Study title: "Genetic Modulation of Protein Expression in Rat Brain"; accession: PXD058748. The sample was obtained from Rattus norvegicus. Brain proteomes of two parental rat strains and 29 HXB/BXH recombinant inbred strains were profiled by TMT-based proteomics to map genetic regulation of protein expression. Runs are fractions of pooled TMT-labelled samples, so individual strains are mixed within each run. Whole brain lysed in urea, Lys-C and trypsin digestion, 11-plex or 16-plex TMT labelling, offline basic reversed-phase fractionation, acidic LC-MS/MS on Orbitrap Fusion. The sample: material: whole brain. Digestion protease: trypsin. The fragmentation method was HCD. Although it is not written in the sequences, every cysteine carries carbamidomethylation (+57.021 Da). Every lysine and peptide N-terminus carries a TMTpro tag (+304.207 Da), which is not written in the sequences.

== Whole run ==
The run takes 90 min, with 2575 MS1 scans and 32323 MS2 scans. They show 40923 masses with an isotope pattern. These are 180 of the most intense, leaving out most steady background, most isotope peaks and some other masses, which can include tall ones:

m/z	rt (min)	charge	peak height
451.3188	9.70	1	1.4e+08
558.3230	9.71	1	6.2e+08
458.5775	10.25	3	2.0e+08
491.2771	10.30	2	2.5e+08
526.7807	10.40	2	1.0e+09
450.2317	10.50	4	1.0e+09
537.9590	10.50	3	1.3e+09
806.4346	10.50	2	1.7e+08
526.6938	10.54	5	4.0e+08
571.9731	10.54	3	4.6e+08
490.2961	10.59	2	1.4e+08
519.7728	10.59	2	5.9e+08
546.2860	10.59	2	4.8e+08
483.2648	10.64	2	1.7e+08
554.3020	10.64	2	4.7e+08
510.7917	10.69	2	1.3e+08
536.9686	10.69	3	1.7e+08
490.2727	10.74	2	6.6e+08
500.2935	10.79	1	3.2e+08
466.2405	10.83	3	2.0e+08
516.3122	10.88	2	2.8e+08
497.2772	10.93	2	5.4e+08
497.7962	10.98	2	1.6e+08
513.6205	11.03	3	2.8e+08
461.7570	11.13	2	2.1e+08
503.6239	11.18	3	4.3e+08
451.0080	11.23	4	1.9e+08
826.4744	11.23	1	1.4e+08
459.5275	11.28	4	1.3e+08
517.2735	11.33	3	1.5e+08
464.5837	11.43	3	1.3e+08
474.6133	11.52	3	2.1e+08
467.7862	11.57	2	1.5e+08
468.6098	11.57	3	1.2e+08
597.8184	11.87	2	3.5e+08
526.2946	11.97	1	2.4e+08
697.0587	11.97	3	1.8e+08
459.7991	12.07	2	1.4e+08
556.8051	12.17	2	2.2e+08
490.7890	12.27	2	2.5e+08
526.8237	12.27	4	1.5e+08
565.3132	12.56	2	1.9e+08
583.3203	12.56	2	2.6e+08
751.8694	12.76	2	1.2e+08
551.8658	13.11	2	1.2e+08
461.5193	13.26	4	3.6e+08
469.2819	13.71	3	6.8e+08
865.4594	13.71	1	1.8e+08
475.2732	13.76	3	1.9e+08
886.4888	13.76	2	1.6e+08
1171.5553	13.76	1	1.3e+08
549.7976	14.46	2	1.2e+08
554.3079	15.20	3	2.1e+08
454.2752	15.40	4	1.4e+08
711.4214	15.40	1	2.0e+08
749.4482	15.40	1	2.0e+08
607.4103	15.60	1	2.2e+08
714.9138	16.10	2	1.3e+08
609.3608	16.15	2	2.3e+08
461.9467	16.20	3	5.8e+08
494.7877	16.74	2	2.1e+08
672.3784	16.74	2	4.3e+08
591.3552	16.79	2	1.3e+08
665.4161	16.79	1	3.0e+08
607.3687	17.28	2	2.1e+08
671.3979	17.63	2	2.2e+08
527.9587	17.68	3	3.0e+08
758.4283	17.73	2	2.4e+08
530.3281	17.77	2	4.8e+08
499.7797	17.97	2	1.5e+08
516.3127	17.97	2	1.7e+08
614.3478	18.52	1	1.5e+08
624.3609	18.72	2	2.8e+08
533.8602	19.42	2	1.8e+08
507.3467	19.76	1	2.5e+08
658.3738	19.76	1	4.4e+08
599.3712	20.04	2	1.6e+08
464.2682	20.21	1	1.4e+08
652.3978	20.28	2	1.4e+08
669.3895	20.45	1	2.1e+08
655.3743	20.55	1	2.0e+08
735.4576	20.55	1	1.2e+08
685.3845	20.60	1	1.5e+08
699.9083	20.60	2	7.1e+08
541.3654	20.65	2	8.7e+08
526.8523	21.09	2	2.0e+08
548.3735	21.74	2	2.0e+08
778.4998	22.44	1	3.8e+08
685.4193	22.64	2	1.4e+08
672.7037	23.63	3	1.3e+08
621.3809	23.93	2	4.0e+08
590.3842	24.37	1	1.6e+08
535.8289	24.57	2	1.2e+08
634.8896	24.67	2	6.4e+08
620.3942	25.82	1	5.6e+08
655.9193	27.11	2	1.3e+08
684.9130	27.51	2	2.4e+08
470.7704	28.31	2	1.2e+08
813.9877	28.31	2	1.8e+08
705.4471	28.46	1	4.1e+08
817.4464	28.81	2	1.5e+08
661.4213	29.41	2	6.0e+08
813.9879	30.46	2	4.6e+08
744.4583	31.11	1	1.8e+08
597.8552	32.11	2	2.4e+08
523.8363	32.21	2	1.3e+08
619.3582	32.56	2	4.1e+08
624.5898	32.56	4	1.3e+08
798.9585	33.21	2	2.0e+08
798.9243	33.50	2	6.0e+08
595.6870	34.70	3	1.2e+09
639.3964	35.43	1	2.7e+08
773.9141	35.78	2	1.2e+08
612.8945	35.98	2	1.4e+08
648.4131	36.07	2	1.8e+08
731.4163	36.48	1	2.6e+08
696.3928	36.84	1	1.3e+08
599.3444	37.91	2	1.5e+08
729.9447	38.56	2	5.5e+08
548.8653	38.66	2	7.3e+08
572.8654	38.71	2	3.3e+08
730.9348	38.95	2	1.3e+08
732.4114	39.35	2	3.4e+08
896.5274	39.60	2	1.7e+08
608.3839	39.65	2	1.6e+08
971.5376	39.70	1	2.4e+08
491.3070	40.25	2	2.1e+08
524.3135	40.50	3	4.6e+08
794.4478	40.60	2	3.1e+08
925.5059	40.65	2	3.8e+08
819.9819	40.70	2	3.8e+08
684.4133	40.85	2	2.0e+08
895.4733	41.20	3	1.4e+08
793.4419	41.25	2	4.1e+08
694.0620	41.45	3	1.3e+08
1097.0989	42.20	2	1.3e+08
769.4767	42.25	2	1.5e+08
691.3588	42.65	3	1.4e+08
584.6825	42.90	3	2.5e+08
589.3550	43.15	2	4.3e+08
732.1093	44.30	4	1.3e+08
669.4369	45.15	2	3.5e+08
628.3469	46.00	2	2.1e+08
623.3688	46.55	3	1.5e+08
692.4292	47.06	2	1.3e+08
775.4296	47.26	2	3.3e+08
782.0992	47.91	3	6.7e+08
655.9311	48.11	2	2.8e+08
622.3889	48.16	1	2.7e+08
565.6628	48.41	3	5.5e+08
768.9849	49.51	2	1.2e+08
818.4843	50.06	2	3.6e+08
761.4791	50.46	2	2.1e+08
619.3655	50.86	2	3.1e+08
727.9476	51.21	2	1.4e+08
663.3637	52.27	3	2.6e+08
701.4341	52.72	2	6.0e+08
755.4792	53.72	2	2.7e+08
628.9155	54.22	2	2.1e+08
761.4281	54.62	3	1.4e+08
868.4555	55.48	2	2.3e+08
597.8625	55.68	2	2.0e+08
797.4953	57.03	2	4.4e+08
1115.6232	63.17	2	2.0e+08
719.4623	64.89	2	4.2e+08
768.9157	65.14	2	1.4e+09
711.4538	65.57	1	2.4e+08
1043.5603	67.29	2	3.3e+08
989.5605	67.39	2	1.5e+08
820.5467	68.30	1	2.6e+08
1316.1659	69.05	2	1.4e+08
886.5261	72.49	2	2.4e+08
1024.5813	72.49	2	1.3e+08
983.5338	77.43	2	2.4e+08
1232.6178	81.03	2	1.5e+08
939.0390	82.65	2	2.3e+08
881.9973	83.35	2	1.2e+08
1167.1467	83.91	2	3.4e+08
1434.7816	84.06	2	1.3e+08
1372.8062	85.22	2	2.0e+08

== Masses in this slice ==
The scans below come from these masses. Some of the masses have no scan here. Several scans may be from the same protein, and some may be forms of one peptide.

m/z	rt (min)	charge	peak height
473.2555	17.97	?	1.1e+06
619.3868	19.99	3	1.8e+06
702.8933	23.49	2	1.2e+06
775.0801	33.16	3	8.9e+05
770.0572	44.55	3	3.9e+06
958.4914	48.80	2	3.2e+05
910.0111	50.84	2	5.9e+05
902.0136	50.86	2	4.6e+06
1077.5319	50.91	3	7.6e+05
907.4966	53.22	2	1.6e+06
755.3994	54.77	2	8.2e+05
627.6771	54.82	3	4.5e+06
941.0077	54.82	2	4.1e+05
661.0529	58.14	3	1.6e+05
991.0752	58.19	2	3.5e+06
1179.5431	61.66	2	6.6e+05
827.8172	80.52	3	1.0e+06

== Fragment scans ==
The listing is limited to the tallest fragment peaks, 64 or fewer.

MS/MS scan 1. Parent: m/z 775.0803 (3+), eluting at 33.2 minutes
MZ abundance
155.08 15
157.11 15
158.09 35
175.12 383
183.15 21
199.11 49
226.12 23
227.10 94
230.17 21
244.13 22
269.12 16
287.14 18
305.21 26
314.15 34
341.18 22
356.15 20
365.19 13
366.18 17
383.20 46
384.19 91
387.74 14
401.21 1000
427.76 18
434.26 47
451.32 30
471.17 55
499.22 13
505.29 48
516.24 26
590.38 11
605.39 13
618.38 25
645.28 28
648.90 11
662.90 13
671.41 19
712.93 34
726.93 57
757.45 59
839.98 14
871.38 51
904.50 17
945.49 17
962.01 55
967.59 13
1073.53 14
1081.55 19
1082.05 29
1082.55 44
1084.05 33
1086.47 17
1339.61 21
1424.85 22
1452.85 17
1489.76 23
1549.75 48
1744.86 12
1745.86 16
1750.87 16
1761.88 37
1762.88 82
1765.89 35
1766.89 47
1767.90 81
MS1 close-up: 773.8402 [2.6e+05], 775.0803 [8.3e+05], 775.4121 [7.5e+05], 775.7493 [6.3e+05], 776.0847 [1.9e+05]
Sequences that fit:
1. EALRPIGPVSQPEEDPER (firm, 99%)
Marked peaks: 155.08 is int(GP), 157.11 is y1-H2O, 158.09 is y1-NH3, 175.12 is y1, 199.11 is int(PE-CO), 226.12 is int(QP), 227.10 is int(PE), 287.14 is y2-NH3, 305.21 is tag ion, 341.18 is int(GPVS), 356.15 is int(PEE), 383.20 is y3-H2O, 384.19 is y3-NH3, 387.74 is b4^2, 401.21 is y3, 427.76 is b5-NH3^2, 434.26 is b1, 471.17 is int(PEED), 499.22 is y4-NH3, 505.29 is b2, 516.24 is y4, 590.38 is a3, 618.38 is b3, 645.28 is y5, 662.90 is b10^2, 726.93 is b11^2, 757.45 is b4-NH3, 839.98 is b13^2, 871.38 is y7, 904.50 is b14^2, 945.49 is y17^2, 962.01 is b15^2, 967.59 is b6-NH3, 1086.47 is y9, 1339.61 is y12, 1424.85 is a11, 1452.85 is b11, 1549.75 is y14

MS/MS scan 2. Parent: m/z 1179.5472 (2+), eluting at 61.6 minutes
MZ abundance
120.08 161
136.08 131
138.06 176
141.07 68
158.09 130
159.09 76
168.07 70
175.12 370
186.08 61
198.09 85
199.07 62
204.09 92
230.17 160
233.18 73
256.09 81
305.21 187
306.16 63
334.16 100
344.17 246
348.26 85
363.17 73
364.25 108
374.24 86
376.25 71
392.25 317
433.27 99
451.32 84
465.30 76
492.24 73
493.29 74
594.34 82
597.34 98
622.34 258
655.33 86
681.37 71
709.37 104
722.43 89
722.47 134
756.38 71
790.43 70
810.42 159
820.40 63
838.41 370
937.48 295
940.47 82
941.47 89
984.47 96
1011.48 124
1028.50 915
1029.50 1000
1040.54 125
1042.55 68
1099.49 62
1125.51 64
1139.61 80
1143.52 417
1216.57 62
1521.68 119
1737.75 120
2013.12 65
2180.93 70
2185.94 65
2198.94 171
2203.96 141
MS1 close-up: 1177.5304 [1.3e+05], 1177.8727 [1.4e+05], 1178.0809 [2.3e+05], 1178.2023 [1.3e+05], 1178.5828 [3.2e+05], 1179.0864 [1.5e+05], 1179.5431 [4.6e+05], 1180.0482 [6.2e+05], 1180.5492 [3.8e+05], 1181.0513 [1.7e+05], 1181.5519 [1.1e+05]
Sequences that fit:
1. STESEVYDDGTNTFFWR (firm, 99%)
Marked peaks: 120.08 is immonium F, 136.08 is immonium Y, 158.09 is y1-NH3, 159.09 is immonium W, 175.12 is y1, 305.21 is tag ion, 306.16 is int(FW-CO), 334.16 is int(FW), 344.17 is y2-NH3, 363.17 is int(NTF), 364.25 is a1, 392.25 is b1, 465.30 is a2, 493.29 is b2, 594.34 is a3, 622.34 is b3, 655.33 is y4, 681.37 is a4, 709.37 is b4, 756.38 is y5, 810.42 is a5, 820.40 is b5-H2O, 838.41 is b5, 937.48 is b6, 1028.50 is y8, 1029.50 is y8 iso1, 1125.51 is y9-H2O, 1143.52 is y9

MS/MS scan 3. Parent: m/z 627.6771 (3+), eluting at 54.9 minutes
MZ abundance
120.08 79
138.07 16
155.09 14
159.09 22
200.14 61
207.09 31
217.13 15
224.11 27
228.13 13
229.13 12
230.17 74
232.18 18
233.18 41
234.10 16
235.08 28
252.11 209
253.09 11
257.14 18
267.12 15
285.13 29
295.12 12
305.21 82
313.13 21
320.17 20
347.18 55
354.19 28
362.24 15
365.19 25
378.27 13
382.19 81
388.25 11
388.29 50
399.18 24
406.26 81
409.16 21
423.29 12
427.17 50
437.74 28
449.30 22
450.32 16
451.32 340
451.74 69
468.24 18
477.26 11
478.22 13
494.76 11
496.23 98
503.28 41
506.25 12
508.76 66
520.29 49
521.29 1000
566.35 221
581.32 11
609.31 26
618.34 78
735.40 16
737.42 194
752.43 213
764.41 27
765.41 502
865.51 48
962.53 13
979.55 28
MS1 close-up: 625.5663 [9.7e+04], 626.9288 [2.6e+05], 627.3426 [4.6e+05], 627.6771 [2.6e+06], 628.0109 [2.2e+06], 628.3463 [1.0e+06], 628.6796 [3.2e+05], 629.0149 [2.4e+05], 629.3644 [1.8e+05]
Sequences that fit:
1. TDPFHNIWDK (firm, 99%)
Marked peaks: 120.08 is immonium F, 159.09 is immonium W, 200.14 is int(NI-CO), 224.11 is int(HN-CO), 228.13 is int(NI), 252.11 is int(HN), 257.14 is int(FH-CO), 285.13 is int(FH), 305.21 is tag ion, 365.19 is int(HNI), 378.27 is a1, 382.19 is int(PFH), 399.18 is int(FHN), 406.26 is b1, 451.32 is y1, 451.74 is b5^2, 496.23 is int(PFHN), 503.28 is b2-H2O, 508.76 is b6^2, 521.29 is b2, 566.35 is y2, 609.31 is int(PFHNI), 618.34 is b3, 735.40 is y3-NH3, 737.42 is a4, 752.43 is y3, 765.41 is b4, 865.51 is y4, 962.53 is y5-NH3, 979.55 is y5

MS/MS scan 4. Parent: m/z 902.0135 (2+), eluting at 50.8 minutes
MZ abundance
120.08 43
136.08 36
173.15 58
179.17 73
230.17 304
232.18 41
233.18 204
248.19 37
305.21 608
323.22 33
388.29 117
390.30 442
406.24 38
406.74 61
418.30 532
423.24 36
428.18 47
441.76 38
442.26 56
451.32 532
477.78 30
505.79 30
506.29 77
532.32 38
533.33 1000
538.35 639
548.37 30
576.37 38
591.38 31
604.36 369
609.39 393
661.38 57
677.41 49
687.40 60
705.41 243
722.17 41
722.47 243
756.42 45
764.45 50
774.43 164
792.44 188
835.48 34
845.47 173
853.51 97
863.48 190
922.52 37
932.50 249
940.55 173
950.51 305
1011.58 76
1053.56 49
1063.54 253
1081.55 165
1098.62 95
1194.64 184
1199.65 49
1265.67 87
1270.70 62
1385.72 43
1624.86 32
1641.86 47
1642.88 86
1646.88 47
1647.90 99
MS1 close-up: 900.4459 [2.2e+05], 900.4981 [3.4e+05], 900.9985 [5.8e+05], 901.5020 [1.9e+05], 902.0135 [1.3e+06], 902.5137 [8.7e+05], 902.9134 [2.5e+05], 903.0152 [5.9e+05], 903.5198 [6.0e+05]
Sequences that fit:
1. IDATSASMLASK (firm, 99%)
Marked peaks: 305.21 is tag ion, 390.30 is a1, 418.30 is b1, 451.32 is y1, 506.29 is y7^2, 533.33 is b2, 538.35 is y2, 576.37 is a3, 591.38 is y3-H2O, 604.36 is b3, 609.39 is y3, 677.41 is a4, 687.40 is b4-H2O, 705.41 is b4, 722.47 is y4, 764.45 is a5, 774.43 is b5-H2O, 792.44 is b5, 835.48 is a6, 845.47 is b6-H2O, 853.51 is y5, 863.48 is b6, 922.52 is a7, 932.50 is b7-H2O, 940.55 is y6, 950.51 is b7, 1011.58 is y7, 1053.56 is a8, 1063.54 is b8-H2O, 1081.55 is b8, 1098.62 is y8, 1194.64 is b9, 1199.65 is y9, 1265.67 is b10, 1270.70 is y10, 1385.72 is y11

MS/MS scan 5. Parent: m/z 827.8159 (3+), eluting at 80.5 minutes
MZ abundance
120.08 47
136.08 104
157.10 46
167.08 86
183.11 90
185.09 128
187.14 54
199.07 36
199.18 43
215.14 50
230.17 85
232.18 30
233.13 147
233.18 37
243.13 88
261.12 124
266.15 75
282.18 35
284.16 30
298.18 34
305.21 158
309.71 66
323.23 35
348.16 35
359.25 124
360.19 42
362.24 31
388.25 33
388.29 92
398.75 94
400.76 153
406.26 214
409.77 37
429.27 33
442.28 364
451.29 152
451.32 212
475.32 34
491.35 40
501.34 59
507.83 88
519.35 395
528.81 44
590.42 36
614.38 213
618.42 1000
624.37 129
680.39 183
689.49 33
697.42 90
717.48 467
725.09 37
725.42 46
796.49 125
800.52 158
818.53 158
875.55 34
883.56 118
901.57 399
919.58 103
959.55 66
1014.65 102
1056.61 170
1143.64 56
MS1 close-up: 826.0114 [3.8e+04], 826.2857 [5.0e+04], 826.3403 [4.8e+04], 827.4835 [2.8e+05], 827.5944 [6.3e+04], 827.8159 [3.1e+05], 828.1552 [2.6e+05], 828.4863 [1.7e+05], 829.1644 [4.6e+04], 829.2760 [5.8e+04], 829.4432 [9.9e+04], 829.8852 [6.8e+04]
Sequences that fit:
1. TIVVTTILESPYVM[Oxidation]YK (good, 90%)
Marked peaks: 136.08 is immonium Y, 157.10 is int(SP-CO), 167.08 is int(SP-H2O), 185.09 is int(SP), 187.14 is int(TI-CO), 215.14 is int(TI), 233.13 is int(PY-CO), 243.13 is int(LE), 261.12 is int(PY), 305.21 is tag ion, 348.16 is int(SPY), 360.19 is int(PYV), 406.26 is b1, 429.27 is int(TTIL), 451.32 is y1, 491.35 is a2, 501.34 is b2-H2O, 519.35 is b2, 590.42 is a3, 614.38 is y2, 618.42 is b3, 689.49 is a4, 697.42 is y3-CH4SO, 717.48 is b4, 796.49 is y4-CH4SO, 800.52 is b5-H2O, 818.53 is b5, 901.57 is b6-H2O, 919.58 is b6, 959.55 is y5-CH4SO, 1014.65 is b7-H2O, 1056.61 is y6-CH4SO, 1143.64 is y7-CH4SO

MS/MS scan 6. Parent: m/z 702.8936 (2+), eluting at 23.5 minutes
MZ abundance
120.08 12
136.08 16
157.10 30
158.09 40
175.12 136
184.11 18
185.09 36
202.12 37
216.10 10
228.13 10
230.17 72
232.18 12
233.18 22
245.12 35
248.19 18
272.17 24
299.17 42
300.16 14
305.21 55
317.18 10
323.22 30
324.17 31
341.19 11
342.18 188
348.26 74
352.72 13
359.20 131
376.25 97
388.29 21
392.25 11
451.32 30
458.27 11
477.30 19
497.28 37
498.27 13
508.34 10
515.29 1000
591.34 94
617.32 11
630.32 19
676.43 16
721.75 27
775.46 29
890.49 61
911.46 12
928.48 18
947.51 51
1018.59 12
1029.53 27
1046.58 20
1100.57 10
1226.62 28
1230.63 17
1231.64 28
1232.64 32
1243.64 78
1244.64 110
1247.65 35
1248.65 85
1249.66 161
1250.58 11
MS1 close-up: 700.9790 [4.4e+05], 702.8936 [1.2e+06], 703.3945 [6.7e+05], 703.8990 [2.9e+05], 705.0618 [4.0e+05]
Sequences that fit:
1. ATNLADGVPSR (firm, 99%)
Marked peaks: 157.10 is int(GV), 158.09 is y1-NH3, 175.12 is y1, 185.09 is int(PS), 216.10 is int(TN), 228.13 is int(NL), 245.12 is y2-NH3, 299.17 is int(NLA), 300.16 is int(LAD), 305.21 is tag ion, 341.19 is y3-H2O, 342.18 is y3-NH3, 348.26 is a1, 359.20 is y3, 376.25 is b1, 458.27 is y4, 477.30 is b2, 497.28 is y5-H2O, 498.27 is y5-NH3, 515.29 is y5, 591.34 is b3, 630.32 is y6, 775.46 is b5, 890.49 is b6, 911.46 is y9-NH3, 928.48 is y9, 947.51 is b7, 1018.59 is a8, 1029.53 is y10, 1046.58 is b8

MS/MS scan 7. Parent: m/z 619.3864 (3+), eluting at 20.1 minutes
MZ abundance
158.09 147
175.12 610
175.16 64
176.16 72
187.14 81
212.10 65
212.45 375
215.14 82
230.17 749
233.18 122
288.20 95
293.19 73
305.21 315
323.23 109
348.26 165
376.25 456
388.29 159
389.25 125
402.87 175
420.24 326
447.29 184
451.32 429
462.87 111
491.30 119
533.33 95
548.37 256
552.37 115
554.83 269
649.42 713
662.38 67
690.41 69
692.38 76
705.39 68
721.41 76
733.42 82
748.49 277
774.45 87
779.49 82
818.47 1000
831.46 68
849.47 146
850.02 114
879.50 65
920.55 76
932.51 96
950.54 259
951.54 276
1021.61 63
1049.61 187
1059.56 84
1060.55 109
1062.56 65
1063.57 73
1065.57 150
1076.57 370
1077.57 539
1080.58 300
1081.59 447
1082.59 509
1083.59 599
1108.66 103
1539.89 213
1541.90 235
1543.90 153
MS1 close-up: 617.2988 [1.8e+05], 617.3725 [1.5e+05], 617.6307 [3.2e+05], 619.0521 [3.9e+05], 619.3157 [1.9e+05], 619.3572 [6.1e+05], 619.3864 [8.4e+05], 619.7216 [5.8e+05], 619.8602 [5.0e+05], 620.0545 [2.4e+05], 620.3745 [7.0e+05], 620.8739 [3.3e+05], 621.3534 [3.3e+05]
Sequences that fit:
1. AAGKGDVPTK (firm, 99%)
Marked peaks: 305.21 is tag ion, 348.26 is a1, 376.25 is b1, 447.29 is b2, 451.32 is y1, 552.37 is y2, 554.83 is b6^2, 649.42 is y3, 662.38 is int(GKGD), 748.49 is y4, 920.55 is y6, 1108.66 is b6

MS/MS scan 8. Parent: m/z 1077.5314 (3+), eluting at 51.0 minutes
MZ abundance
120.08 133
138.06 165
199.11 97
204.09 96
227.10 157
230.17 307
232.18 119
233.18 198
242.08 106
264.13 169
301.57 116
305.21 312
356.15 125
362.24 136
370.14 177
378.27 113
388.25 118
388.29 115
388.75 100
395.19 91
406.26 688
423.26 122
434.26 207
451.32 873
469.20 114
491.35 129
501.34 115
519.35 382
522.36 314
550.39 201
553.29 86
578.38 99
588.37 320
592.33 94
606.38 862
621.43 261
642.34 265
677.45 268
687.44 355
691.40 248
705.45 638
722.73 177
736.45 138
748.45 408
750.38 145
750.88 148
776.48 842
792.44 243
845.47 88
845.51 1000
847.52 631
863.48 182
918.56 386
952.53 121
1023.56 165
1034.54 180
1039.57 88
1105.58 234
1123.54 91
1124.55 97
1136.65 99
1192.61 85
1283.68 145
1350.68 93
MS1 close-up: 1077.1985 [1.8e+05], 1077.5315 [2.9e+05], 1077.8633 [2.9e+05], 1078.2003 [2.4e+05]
Sequences that fit:
1. TLSVAAAFNEDEDSEPEEM[Oxidation]PPEAK (good, 90%)
Marked peaks: 120.08 is immonium F, 199.11 is int(EP-CO), 227.10 is int(EP), 305.21 is tag ion, 356.15 is int(EPE), 378.27 is a1, 395.19 is int(PPEA), 406.26 is b1, 423.26 is y5^2, 451.32 is y1, 491.35 is a2, 501.34 is b2-H2O, 519.35 is b2, 522.36 is y2, 578.38 is a3, 588.37 is b3-H2O, 606.38 is b3, 677.45 is a4, 687.44 is b4-H2O, 705.45 is b4, 748.45 is y4, 776.48 is b5, 845.51 is y5, 847.52 is b6, 918.56 is b7, 1283.68 is y9-CH4SO

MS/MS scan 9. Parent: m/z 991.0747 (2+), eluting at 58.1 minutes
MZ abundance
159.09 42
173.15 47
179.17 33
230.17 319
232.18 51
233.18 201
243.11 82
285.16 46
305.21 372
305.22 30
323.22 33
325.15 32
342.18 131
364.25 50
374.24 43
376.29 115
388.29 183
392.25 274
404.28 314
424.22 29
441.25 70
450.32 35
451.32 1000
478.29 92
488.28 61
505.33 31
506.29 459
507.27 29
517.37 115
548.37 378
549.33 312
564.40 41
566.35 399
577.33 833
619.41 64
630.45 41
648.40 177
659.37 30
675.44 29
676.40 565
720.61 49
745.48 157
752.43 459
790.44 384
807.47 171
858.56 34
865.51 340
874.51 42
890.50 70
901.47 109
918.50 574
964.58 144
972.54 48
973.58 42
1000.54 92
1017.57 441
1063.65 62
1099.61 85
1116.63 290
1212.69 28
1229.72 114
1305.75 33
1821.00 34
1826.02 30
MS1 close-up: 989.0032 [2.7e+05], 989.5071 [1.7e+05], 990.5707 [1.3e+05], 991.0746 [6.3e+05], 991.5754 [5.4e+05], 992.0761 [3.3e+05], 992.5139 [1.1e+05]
Sequences that fit:
1. SNAVNQVVLWDK (firm, 99%)
Marked peaks: 159.09 is immonium W, 243.11 is int(NQ), 285.16 is int(NAV), 305.21 is tag ion, 342.18 is int(VNQ), 364.25 is a1, 392.25 is b1, 441.25 is int(VNQV), 451.32 is y1, 478.29 is a2, 488.28 is b2-H2O, 506.29 is b2, 549.33 is a3, 566.35 is y2, 577.33 is b3, 648.40 is a4, 659.37 is b4-NH3, 676.40 is b4, 752.43 is y3, 790.44 is b5, 865.51 is y4, 890.50 is a6, 901.47 is b6-NH3, 918.50 is b6, 964.58 is y5, 1000.54 is b7-NH3, 1017.57 is b7, 1063.65 is y6, 1099.61 is b8-NH3, 1116.63 is b8, 1212.69 is b9-NH3, 1229.72 is b9, 1305.75 is y8

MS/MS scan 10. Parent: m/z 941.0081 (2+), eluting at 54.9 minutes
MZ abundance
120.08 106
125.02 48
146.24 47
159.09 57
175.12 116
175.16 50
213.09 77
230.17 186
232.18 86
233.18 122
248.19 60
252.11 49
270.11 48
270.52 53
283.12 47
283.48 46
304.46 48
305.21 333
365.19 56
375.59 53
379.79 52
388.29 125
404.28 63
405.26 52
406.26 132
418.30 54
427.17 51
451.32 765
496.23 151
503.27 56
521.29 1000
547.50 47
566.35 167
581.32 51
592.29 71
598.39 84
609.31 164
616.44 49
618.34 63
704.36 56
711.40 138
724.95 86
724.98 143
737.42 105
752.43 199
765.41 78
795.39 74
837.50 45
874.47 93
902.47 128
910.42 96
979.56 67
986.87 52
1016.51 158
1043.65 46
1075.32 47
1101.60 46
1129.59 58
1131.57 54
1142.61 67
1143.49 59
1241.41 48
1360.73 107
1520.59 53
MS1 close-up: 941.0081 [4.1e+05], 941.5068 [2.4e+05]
The same neutral mass as scan 3, in a different charge state and at about the same time. Recurring here: that scan's b1, b2, b3, b4, y1, y2, y3 and y5.
Sequences that fit:
1. TDPFHNIWDK (firm, 99%)
Marked peaks: 120.08 is immonium F, 159.09 is immonium W, 213.09 is int(DP), 252.11 is int(HN), 305.21 is tag ion, 365.19 is int(HNI), 406.26 is b1, 451.32 is y1, 496.23 is int(PFHN), 503.27 is b2-H2O, 521.29 is b2, 566.35 is y2, 609.31 is int(PFHNI), 618.34 is b3, 737.42 is a4, 752.43 is y3, 765.41 is b4, 795.39 is int(PFHNIW), 874.47 is a5, 902.47 is b5, 979.56 is y5, 1016.51 is b6, 1101.60 is a7, 1129.59 is b7, 1360.73 is y8

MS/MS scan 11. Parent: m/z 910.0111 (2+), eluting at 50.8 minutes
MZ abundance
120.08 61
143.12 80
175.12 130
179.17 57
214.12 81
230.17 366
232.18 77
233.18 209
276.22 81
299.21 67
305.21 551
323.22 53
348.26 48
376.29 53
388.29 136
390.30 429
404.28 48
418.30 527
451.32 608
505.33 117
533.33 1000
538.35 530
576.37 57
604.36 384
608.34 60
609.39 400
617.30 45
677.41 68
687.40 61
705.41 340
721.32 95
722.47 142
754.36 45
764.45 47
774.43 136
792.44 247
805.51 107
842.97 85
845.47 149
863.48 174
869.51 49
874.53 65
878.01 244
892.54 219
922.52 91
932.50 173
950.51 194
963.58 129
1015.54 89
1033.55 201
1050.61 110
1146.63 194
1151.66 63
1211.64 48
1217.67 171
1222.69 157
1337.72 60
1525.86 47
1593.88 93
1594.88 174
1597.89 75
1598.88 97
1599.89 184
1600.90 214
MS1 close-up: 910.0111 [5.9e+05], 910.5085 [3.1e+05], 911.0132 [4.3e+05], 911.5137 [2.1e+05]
Against scan 4, the neutral mass is about 16.00 Da heavier. Shared peaks include that scan's b4, b5, b6, b7, y1, y2, y3 and y4. Shifted by that mass: that scan's y5 to 869.51.
Sequences that fit:
1. IDATSASM[Oxidation]LASK (firm, 99%)
Marked peaks: 305.21 is tag ion, 390.30 is a1, 418.30 is b1, 451.32 is y1, 505.33 is a2, 533.33 is b2, 538.35 is y2, 576.37 is a3, 604.36 is b3, 608.34 is y9^2, 609.39 is y3, 677.41 is a4, 687.40 is b4-H2O, 705.41 is b4, 722.47 is y4, 764.45 is a5, 774.43 is b5-H2O, 792.44 is b5, 805.51 is y5-CH4SO, 845.47 is b6-H2O, 863.48 is b6, 869.51 is y5, 878.01 is p-CH4SO^2, 892.54 is y6-CH4SO, 922.52 is a7, 932.50 is b7-H2O, 950.51 is b7, 963.58 is y7-CH4SO, 1033.55 is b8-CH4SO, 1050.61 is y8-CH4SO, 1146.63 is b9-CH4SO, 1151.66 is y9-CH4SO, 1217.67 is b10-CH4SO, 1222.69 is y10-CH4SO, 1337.72 is y11-CH4SO

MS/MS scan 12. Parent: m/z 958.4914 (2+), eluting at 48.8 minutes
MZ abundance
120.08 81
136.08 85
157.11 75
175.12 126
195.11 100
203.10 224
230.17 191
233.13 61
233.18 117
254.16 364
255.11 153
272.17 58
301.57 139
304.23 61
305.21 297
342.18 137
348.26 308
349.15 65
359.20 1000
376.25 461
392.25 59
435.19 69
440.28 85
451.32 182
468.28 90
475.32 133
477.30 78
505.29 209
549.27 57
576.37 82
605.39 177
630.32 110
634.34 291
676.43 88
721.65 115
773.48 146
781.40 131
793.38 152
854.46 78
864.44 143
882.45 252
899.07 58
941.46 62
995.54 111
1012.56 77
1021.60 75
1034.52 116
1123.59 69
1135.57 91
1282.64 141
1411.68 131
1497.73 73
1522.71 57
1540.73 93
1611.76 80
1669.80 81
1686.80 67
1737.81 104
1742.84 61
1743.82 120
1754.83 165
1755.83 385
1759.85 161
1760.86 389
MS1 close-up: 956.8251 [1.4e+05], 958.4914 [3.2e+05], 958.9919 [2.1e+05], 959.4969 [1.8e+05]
Sequences that fit:
1. AEEFTLQYGVDRPS (firm, 99%)
Marked peaks: 120.08 is immonium F, 136.08 is immonium Y, 203.10 is y2, 254.16 is int(RP), 305.21 is tag ion, 342.18 is y3-NH3, 348.26 is a1, 349.15 is int(QYG), 359.20 is y3, 376.25 is b1, 435.19 is int(YGVD), 477.30 is a2, 505.29 is b2, 630.32 is y6, 634.34 is b3, 781.40 is b4, 793.38 is y7, 854.46 is a5, 864.44 is b5-H2O, 882.45 is b5, 995.54 is b6, 1034.52 is y9, 1123.59 is b7, 1135.57 is y10, 1282.64 is y11, 1411.68 is y12, 1522.71 is y13-H2O, 1540.73 is y13

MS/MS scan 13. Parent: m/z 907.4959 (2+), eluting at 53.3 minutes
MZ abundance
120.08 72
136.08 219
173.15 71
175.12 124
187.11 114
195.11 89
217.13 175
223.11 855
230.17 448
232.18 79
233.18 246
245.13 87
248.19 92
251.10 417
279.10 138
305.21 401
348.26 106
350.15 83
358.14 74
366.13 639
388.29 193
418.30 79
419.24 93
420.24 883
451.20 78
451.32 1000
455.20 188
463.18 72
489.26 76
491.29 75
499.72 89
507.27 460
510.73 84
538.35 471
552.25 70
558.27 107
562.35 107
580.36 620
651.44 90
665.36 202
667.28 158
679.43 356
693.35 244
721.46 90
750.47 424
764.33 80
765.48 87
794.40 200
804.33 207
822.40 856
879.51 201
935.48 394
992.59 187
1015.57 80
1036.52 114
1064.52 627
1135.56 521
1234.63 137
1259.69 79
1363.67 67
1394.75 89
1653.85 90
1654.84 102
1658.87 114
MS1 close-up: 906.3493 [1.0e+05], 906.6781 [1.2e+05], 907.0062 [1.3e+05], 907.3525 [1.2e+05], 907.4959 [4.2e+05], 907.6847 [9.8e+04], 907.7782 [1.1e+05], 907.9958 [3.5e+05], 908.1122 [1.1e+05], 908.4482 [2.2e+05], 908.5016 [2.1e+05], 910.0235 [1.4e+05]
Sequences that fit:
1. DSWELEAVEK (firm, 99%)
Marked peaks: 305.21 is tag ion, 420.24 is b1, 451.32 is y1, 489.26 is b2-H2O, 507.27 is b2, 562.35 is y2-H2O, 580.36 is y2, 665.36 is a3, 679.43 is y3, 693.35 is b3, 750.47 is y4, 794.40 is a4, 822.40 is b4, 879.51 is y5, 935.48 is b5, 992.59 is y6, 1036.52 is a6, 1064.52 is b6, 1135.56 is b7, 1234.63 is b8, 1363.67 is b9, 1394.75 is y9

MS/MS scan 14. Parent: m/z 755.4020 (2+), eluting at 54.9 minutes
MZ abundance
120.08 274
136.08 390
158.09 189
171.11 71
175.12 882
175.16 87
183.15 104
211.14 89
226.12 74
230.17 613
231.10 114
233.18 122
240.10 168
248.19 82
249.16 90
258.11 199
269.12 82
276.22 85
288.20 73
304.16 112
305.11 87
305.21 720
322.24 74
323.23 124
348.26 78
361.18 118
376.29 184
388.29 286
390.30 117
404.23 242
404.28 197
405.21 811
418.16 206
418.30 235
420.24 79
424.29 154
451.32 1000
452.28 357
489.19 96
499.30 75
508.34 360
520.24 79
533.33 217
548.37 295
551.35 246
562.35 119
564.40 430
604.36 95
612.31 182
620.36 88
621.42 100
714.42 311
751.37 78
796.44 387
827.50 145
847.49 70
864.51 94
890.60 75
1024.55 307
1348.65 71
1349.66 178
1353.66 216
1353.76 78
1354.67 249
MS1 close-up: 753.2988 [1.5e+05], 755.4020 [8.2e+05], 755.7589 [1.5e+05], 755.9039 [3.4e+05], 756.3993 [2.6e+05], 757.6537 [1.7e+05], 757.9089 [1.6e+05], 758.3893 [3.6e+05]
Sequences that fit:
1. FVYLYDTER (firm, 99%)
Marked peaks: 120.08 is immonium F, 136.08 is immonium Y, 158.09 is y1-NH3, 175.12 is y1, 304.16 is y2, 305.21 is tag ion, 405.21 is y3, 424.29 is a1, 452.28 is b1, 520.24 is y4, 551.35 is b2, 714.42 is b3, 827.50 is b4

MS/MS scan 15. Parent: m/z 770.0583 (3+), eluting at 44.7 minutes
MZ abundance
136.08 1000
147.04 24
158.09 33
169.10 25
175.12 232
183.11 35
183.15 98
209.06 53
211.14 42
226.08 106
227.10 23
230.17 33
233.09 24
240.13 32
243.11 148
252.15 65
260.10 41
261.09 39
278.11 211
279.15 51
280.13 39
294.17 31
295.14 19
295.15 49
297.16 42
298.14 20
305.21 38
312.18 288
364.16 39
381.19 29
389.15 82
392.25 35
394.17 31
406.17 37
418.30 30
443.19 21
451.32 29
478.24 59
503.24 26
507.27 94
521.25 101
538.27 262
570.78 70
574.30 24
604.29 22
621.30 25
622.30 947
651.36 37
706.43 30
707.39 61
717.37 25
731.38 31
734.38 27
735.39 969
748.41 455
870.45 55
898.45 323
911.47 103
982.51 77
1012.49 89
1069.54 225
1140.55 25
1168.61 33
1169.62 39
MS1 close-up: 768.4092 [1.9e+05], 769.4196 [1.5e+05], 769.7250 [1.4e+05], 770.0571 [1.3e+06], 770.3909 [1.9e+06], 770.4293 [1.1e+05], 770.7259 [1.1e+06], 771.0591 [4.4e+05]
Sequences that fit:
1. SDDIYNQVSAYPLPEHR (firm, 99%)
Marked peaks: 136.08 is immonium Y, 158.09 is y1-NH3, 175.12 is y1, 183.15 is int(PL-CO), 211.14 is int(PL), 227.10 is int(PE), 243.11 is int(NQ), 278.11 is int(YN), 294.17 is y2-H2O, 295.15 is y2-NH3, 305.21 is tag ion, 312.18 is y2, 364.16 is int(PEH), 392.25 is b1, 406.17 is int(YNQ), 507.27 is b2, 521.25 is y4-NH3, 538.27 is y4, 574.30 is int(PLPEH), 604.29 is b3-H2O, 622.30 is b3, 651.36 is y5, 707.39 is a4, 717.37 is b4-H2O, 731.38 is y6-NH3, 735.39 is b4, 748.41 is y6, 870.45 is a5, 898.45 is b5, 911.47 is y7, 982.51 is y8, 1012.49 is b6, 1069.54 is y9, 1140.55 is b7, 1168.61 is y10, 1169.62 is y10 iso1

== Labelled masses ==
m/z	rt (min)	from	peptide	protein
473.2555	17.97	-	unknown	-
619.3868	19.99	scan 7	AAGKGDVPTK	Rpl7a
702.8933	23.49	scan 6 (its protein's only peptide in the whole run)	ATNLADGVPSR	RCG47024 (A6KUG9) (rests on one peptide)
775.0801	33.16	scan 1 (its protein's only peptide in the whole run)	EALRPIGPVSQPEEDPER	Zfp512b (rests on one peptide)
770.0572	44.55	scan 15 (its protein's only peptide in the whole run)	SDDIYNQVSAYPLPEHR	Washc5 (rests on one peptide)
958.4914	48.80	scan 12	AEEFTLQYGVDRPS	Ube2l6
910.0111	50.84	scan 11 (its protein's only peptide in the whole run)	IDATSASM[Oxidation]LASK	Pdia4 (rests on one peptide)
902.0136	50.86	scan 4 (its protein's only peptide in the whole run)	IDATSASMLASK	Pdia4 (rests on one peptide)
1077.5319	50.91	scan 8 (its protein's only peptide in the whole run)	TLSVAAAFNEDEDSEPEEM[Oxidation]PPEAK	Pcnp (rests on one peptide)
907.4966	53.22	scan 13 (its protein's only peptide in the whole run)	DSWELEAVEK	Fkbpl (rests on one peptide)
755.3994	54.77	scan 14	FVYLYDTER	Gria3
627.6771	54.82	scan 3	TDPFHNIWDK	Ptdss2
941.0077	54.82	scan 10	TDPFHNIWDK	Ptdss2
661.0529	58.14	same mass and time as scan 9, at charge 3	SNAVNQVVLWDK	Spcs3
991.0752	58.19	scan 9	SNAVNQVVLWDK	Spcs3
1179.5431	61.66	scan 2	STESEVYDDGTNTFFWR	Ptdss2
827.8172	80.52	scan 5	TIVVTTILESPYVM[Oxidation]YK	Gria3

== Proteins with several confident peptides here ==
- Scans 2, 3 and 10: 2 peptides of Phosphatidylserine synthase 2 (Ptdss2, B2GV22). These scans cover residues 24-40 and 161-170 of its 471 residues.
- Scans 5 and 14: 2 peptides of Glutamate receptor 3 (Gria3, P19492). These scans cover residues 155-163 and 418-433 of its 888 residues.